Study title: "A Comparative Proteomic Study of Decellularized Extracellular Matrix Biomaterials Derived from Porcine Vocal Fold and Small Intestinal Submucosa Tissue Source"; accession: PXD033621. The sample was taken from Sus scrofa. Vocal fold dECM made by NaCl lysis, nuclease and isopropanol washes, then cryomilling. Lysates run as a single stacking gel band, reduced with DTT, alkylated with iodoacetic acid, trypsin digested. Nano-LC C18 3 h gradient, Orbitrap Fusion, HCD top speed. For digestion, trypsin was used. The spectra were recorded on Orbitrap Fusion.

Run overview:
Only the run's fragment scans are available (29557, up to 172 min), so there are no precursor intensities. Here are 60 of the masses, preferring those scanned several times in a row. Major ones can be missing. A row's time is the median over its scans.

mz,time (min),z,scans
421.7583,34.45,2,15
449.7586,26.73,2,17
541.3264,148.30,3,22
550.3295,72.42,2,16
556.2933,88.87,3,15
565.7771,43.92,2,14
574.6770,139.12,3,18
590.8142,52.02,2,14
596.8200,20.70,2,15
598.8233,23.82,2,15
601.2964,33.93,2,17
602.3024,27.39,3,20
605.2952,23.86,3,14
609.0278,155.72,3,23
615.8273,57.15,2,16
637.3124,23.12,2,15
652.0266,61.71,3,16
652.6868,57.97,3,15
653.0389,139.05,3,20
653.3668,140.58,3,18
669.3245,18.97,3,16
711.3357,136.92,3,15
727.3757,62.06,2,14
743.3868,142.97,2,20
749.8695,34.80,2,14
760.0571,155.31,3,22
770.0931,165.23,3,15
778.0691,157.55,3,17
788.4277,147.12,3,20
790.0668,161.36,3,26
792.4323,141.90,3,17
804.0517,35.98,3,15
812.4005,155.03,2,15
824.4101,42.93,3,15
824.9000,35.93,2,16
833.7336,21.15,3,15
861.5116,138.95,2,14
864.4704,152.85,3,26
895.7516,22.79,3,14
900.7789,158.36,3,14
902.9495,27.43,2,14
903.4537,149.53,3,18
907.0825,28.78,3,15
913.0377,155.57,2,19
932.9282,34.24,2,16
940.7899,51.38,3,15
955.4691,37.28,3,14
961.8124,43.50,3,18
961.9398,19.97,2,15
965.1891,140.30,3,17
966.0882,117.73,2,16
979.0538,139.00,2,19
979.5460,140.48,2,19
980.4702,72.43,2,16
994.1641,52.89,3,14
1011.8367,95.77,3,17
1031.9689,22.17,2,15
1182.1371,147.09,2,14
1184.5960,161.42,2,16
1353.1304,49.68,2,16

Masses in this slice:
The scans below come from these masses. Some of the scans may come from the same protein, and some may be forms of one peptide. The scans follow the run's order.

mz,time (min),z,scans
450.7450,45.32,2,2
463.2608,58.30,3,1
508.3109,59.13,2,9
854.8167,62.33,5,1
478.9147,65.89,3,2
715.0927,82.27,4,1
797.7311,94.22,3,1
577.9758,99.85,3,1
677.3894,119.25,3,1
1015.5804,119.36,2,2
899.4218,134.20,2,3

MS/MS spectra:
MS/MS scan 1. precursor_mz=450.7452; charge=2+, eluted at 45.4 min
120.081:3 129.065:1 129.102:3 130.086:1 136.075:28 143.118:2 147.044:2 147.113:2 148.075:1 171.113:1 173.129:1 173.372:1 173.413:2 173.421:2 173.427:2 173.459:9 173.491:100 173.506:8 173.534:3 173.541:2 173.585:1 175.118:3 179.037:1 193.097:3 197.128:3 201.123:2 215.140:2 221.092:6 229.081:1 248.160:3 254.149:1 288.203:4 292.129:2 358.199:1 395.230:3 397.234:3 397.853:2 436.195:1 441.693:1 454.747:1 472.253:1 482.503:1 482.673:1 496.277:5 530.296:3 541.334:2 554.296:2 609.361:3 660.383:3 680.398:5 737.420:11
Hits:
* YGALTFTK (0.99)
Protein: PZP alpha-2-macroglobulin like (PZP, A0A8D0PV72)
Fragment assignments:
immonium Y: 136.075
y7: 737.420
b2: 221.092
y6: 680.398
y4: 496.277
y5: 609.361
y1-H2O: 129.102
immonium F: 120.081
y3: 395.230
y2: 248.160
a2: 193.097
y1: 147.113
b3: 292.129
y1-NH3: 130.086

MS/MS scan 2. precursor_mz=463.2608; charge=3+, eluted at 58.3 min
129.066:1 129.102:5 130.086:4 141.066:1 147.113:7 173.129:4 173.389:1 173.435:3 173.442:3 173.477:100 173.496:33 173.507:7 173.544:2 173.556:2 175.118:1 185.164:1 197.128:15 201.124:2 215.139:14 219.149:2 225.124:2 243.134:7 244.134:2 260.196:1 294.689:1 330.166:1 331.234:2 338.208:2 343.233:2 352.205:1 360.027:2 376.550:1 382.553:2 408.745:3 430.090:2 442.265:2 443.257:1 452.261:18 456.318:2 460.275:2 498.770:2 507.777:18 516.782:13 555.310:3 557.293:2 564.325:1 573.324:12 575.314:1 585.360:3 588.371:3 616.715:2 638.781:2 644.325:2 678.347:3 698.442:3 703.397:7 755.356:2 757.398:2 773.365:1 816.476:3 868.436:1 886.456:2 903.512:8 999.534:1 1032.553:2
Hits:
* ELLESLDKEAIK (0.99)
Protein: PZP alpha-2-macroglobulin like (PZP, A0A8D0PV72)
Fragment assignments:
y9-H2O²⁺: 507.777
y8²⁺: 452.261
a2: 215.139
y9²⁺: 516.782
y10²⁺: 573.324
y8: 903.512
y1: 147.113
b2: 243.134
y6: 703.397
y1-H2O: 129.102
y1-NH3: 130.086
y5: 588.371
y7²⁺: 408.745
y7: 816.476
b2-H2O: 225.124
y10³⁺: 382.553
y3: 331.234
y9: 1032.553
y4-H2O: 442.265
y4: 460.275
b3-H2O: 338.208
y6²⁺: 352.205
int. LES: 330.166
y2: 260.196
y5²⁺: 294.689

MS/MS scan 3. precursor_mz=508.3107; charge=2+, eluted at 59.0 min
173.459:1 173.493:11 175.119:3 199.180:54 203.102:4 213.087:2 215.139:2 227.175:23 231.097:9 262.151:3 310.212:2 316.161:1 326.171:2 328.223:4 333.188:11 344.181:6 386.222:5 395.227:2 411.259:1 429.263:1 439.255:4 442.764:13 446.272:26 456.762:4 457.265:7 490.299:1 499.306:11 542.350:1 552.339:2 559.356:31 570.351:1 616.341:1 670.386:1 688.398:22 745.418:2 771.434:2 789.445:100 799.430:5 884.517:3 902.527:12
Hits:
* ILTEIIASR (0.99)
Protein: Annexin (A0A8D0ZKN2)
Fragment assignments:
y7: 789.445
a2: 199.180
y5: 559.356
y4: 446.272
b2: 227.175
y6: 688.398
y8-H2O²⁺: 442.764
y8: 902.527
p-H2O²⁺: 499.306
y3: 333.188
int. TE: 231.097
b4: 457.265
int. LTE: 344.181
y7-H2O²⁺: 386.222
b3: 328.223
b4-H2O: 439.255
int. TE-CO: 203.102
y1: 175.119
y2: 262.151
y8-H2O: 884.517
int. LT: 215.139
b3-H2O: 310.212
y7-H2O: 771.434
int. LTE-H2O: 326.171
int. TE-H2O: 213.087
b5-H2O: 552.339
y7²⁺: 395.227
b5: 570.351
y3-NH3: 316.161
y6-H2O: 670.386

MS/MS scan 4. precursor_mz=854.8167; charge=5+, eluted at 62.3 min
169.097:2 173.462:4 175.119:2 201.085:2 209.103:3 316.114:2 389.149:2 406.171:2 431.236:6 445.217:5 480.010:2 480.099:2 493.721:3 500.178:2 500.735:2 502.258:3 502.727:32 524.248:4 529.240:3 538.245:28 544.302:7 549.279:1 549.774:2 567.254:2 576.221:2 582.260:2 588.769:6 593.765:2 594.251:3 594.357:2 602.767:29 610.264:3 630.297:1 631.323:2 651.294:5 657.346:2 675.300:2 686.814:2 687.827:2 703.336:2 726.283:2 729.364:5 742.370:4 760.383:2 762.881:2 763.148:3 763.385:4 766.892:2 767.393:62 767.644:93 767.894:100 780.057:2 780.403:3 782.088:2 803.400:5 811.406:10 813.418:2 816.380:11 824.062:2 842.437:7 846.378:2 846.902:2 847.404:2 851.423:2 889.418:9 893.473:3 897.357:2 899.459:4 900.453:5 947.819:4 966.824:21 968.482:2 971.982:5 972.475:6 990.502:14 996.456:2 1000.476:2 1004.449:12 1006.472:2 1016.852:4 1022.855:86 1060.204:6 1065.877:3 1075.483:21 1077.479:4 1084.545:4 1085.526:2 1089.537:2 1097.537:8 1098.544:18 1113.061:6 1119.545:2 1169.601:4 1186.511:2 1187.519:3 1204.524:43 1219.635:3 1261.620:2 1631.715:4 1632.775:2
Hits:
* AHVHVSEEDAEPAGM[+31.9898]LQVLGPKPTLPEGTEDTVKEDAANR (0.85)
* another sequence or form (0.15)
Protein: Gelsolin (GSN, P20305)
Fragment assignments:
y29³⁺: 1022.855
b11: 1204.524
b9²⁺: 502.727
b11²⁺: 602.767
b10²⁺: 538.245
y27³⁺: 966.824
b10: 1075.483
y28³⁺: 990.502
b9: 1004.449
y15²⁺: 816.380
b8: 889.418
b5: 544.302
y18²⁺ isotope: 972.475
y21²⁺: 1113.061
y4: 431.236
y7: 803.400
b8²⁺: 445.217
y18²⁺: 971.982
b12²⁺: 651.294
y20²⁺: 1084.545
y21³⁺: 742.370
y26³⁺: 947.819
y22²⁺: 1169.601
b2: 209.103
y5-NH3: 529.240
b11-H2O isotope: 1187.519
b9-H2O²⁺: 493.721
y9²⁺: 502.258
y30³⁺: 1065.877
y25³⁺: 893.473
y22³⁺: 780.057
b6: 631.323
b11-H2O: 1186.511
b7: 760.383
y6: 675.300
int. EDA: 316.114
b11-H2O²⁺: 593.765
int. PAGM[+31.9898]: 389.149
y1: 175.119
y31³⁺: 1089.537
y13²⁺: 703.336
p-NH3⁵⁺: 851.423
b13²⁺: 686.814
int. AE: 201.085
int. PA: 169.097
int. PAGM[+31.9898]LQ: 630.297

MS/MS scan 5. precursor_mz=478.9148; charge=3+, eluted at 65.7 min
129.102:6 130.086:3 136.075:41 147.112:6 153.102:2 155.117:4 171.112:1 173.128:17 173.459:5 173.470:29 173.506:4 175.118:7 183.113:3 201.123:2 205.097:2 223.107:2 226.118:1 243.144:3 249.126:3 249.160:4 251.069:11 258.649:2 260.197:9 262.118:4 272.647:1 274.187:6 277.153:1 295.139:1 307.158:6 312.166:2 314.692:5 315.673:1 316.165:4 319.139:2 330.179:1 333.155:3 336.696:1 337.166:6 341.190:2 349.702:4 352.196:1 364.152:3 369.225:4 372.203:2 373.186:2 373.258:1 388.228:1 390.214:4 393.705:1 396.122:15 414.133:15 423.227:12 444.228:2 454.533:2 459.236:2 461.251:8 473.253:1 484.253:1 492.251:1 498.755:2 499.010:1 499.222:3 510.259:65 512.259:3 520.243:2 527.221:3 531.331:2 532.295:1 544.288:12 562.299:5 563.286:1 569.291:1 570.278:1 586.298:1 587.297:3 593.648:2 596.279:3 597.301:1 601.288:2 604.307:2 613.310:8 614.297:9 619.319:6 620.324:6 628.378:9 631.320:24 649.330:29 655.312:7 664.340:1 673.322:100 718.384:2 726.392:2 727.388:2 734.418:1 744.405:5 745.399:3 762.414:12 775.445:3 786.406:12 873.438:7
Hits:
* KNFATSLYSM[+31.9898]IK (0.90)
Protein: Annexin (A0A8D0ZKN2)
Fragment assignments:
y5: 673.322
y4: 510.259
immonium Y: 136.075
b6: 649.330
b6-H2O: 631.320
int. SL-CO: 173.128
int. YSM[+31.9898]-H2O: 396.122
int. YSM[+31.9898]: 414.133
b5-H2O: 544.288
b7: 762.414
y3: 423.227
y6: 786.406
int. SM[+31.9898]: 251.069
y2: 260.197
b4: 461.251
y7: 873.438
y5-H2O: 655.312
y1-H2O: 129.102
y5²⁺: 337.166
y1: 147.112
b5: 562.299
b7-H2O: 744.405
b3: 390.214
int. LY-CO: 249.160
int. NF: 262.118
b6-H2O²⁺: 316.165
b2: 243.144
y1-NH3: 130.086
int. SM[+31.9898]I: 364.152
int. SL-H2O: 183.113
int. NFA: 333.155
int. SL: 201.123
b4-NH3: 444.228
b3-NH3: 373.186
b3-H2O: 372.203
b2-NH3: 226.118
y6²⁺: 393.705
a7: 734.418
int. LY: 277.153
b5-H2O²⁺: 272.647
y4-H2O: 492.251

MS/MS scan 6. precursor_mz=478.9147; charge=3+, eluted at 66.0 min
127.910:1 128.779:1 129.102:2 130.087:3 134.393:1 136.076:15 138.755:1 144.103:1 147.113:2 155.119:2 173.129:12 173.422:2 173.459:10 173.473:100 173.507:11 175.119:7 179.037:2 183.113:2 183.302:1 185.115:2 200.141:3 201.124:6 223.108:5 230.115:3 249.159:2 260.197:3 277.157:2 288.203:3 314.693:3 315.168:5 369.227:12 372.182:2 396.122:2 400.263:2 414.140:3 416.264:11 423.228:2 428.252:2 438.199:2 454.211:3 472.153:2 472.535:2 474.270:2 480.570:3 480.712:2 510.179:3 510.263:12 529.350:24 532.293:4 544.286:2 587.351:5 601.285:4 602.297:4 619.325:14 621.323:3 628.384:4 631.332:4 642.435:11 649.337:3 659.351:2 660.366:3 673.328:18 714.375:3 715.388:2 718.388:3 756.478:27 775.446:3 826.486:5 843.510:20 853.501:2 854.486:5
Hits:
* KNFATSLYSM[+31.9898]IK (0.40)
* another sequence or form (0.60)
Protein: Annexin (A0A8D0ZKN2), if the peptide is right
Fragment assignments:
y5: 673.328
immonium Y: 136.076
y4: 510.263
b6-H2O: 631.332
b6: 649.337
y1-NH3: 130.087
y2: 260.197
b5-H2O: 544.286
y1: 147.113
y3: 423.228
y1-H2O: 129.102

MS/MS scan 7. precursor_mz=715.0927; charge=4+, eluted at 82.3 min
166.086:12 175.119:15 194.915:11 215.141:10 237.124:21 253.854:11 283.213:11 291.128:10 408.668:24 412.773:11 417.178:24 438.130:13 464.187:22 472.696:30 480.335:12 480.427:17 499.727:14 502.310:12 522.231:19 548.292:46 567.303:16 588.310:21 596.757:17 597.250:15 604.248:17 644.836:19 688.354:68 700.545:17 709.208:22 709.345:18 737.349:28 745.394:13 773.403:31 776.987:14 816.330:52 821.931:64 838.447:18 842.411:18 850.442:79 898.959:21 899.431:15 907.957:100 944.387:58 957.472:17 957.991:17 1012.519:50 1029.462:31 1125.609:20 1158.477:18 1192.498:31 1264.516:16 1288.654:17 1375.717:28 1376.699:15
Hits:
* NW[+31.9898]RDPDQVDGPGLSYLSSHIANVER (0.85)
* another sequence or form (0.15)
Protein: Gelsolin (GSN, P20305)
Fragment assignments:
y17²⁺: 907.957
y16²⁺: 850.442
y12²⁺: 688.354
y15²⁺: 821.931
b7: 944.387
b6: 816.330
y9: 1012.519
y15³⁺: 548.292
y14²⁺: 773.403
b7²⁺: 472.696
y12: 1375.717
b6²⁺: 408.668
b7-NH3²⁺: 464.187
y5: 588.310
y17-H2O²⁺: 898.959
y10: 1125.609
b8²⁺: 522.231
y11²⁺: 644.836
b9: 1158.477
y7: 838.447
y23³⁺: 842.411
y11: 1288.654
b4: 604.248
y16³⁺: 567.303
y1: 175.119
y17-NH3²⁺: 899.431

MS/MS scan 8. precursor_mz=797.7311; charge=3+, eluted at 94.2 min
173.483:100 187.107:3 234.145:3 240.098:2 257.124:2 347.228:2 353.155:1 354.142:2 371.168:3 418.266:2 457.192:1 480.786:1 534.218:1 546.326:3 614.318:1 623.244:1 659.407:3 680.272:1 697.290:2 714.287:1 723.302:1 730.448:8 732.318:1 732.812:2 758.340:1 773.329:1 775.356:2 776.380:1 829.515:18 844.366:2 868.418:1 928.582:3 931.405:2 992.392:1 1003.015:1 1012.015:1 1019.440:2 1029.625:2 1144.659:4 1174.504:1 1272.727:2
Hits:
* QQNPN[+0.9840]GGFSSTQDTVVALQALSK (0.95)
Protein: PZP alpha-2-macroglobulin like (PZP, A0A8D0PV72)
Fragment assignments:
y8: 829.515
y7: 730.448
y11: 1144.659
y9: 928.582
y6: 659.407
b3: 371.168
y2: 234.145
y5: 546.326
b8: 844.366
b2: 257.124
y10: 1029.625
b2-NH3: 240.098
y4: 418.266
y3: 347.228
b3-NH3: 354.142
y12: 1272.727
b7: 697.290
b7-NH3: 680.272
b6-NH3: 623.244
b3-H2O: 353.155

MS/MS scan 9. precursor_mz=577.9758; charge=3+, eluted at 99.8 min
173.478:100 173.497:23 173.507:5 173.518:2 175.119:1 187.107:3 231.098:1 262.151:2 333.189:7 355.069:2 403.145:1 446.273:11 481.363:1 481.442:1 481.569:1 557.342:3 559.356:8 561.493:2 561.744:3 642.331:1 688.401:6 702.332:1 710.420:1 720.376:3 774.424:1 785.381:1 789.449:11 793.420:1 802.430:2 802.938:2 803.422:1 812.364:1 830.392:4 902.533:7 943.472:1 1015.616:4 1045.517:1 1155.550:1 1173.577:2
Compared with scan 3, the neutral mass is about 716.30 Da heavier. Shared peaks include scan 3's y1, y2, y3, y4, y5, y6, y7 and y8. Moved by the same mass: scan 3's b2 to 943.472 (b9 here).
Hits:
* GAGTDEK[+58.0055]ILTEIIASR (0.70)
* another sequence or form (0.30)
Protein: Annexin (A0A8D0ZKN2), if the peptide is right
Fragment assignments:
y4: 446.273
y7: 789.449
y5: 559.356
y3: 333.189
y8: 902.533
y6: 688.401
b8: 830.392
y9: 1015.616
y14²⁺ isotope: 802.938
y2: 262.151
y14²⁺: 802.430
y14-H2O²⁺: 793.420
b9: 943.472
b11-H2O: 1155.550
int. GTDE: 403.145
y1: 175.119

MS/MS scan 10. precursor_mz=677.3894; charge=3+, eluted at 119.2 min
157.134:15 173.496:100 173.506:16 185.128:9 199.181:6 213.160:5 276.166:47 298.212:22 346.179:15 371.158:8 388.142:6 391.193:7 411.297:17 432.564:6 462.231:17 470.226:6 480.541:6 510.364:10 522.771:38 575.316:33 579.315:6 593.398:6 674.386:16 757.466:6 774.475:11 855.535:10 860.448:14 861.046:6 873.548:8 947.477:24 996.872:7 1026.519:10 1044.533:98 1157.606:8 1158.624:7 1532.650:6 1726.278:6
Hits:
* ALLLVYTVLPSGEVIADTR (0.99)
Protein: PZP alpha-2-macroglobulin like (PZP, A0A8D0PV72)
Fragment assignments:
y10: 1044.533
y2: 276.166
y10²⁺: 522.771
y5: 575.316
y9: 947.477
b3: 298.212
b4: 411.297
y4: 462.231
y6: 674.386
a2: 157.134
y8: 860.448
b7: 774.475
b8-H2O: 855.535
y10-H2O: 1026.519
b5: 510.364
b2: 185.128
b8: 873.548
y11: 1157.606
int. PSGE: 371.158
y3: 391.193
y11²⁺: 579.315
int. PSGEV: 470.226
int. LV: 213.160

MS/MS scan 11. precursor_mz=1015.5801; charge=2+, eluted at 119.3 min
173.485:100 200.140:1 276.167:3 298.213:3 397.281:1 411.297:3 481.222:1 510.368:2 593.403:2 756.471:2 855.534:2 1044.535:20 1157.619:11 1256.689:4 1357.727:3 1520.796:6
The same neutral mass as scan 10, at another charge and at about the same time. The peaks in common include scan 10's b3, b4, b5, y2, y10 and y11.
Hits:
* ALLLVYTVLPSGEVIADTR (0.90)
Protein: PZP alpha-2-macroglobulin like (PZP, A0A8D0PV72)
Fragment assignments:
y10: 1044.535
y11: 1157.619
y14: 1520.796
y12: 1256.689
y13: 1357.727
y2: 276.167
b3: 298.213
b4: 411.297
b5: 510.368
b7-H2O: 756.471
b8-H2O: 855.534

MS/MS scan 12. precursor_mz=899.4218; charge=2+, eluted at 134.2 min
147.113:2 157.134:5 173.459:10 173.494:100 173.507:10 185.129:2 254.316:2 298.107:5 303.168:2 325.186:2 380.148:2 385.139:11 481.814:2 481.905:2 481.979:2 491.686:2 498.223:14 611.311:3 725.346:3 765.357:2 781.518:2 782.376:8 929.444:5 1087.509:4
Hits:
* ALYDTFSAFGNILSC[+47.9847]K (0.90)
Protein: Polyadenylate-binding protein (PABPC1, A0A8D1PFA6)
Fragment assignments:
y4: 498.223
y3: 385.139
y7: 782.376
a2: 157.134
y8: 929.444
y2: 298.107
y10: 1087.509
y5: 611.311
y6: 725.346
b2: 185.129
int. YDT: 380.148
y1: 147.113

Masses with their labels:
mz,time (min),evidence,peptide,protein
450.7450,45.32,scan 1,YGALTFTK,PZP
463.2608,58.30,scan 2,ELLESLDKEAIK,PZP
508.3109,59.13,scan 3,ILTEIIASR,Annexin (A0A8D0ZKN2)
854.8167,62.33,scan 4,AHVHVSEEDAEPAGM[+31.9898]LQVLGPKPTLPEGTEDTVKEDAANR,GSN
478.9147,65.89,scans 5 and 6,KNFATSLYSM[+31.9898]IK,Annexin (A0A8D0ZKN2)
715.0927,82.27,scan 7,NW[+31.9898]RDPDQVDGPGLSYLSSHIANVER,GSN
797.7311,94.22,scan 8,QQNPN[+0.9840]GGFSSTQDTVVALQALSK,PZP
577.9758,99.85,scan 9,GAGTDEK[+58.0055]ILTEIIASR (uncertain),"Annexin (A0A8D0ZKN2), if the peptide is right"
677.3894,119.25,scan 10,ALLLVYTVLPSGEVIADTR,PZP
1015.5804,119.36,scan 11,ALLLVYTVLPSGEVIADTR,PZP
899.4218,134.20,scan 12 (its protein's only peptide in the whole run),ALYDTFSAFGNILSC[+47.9847]K,PABPC1 (rests on one peptide)

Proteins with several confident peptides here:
- Scans 1, 2, 8, 10 and 11: 4 peptides of PZP alpha-2-macroglobulin like (PZP, A0A8D0PV72). These scans cover residues 571-589, 1215-1226 and 1290-1320 of its 1526 residues.
- Scans 3 and 5: 2 peptides of Annexin (A0A8D0ZKN2). These scans cover residues 109-117 and 290-301 of its 321 residues. Scans 6 and 9 may belong here too.
- Scans 4 and 7: 2 peptides of Gelsolin (GSN, P20305). These scans cover residues 246-285 and 385-409 of its 772 residues.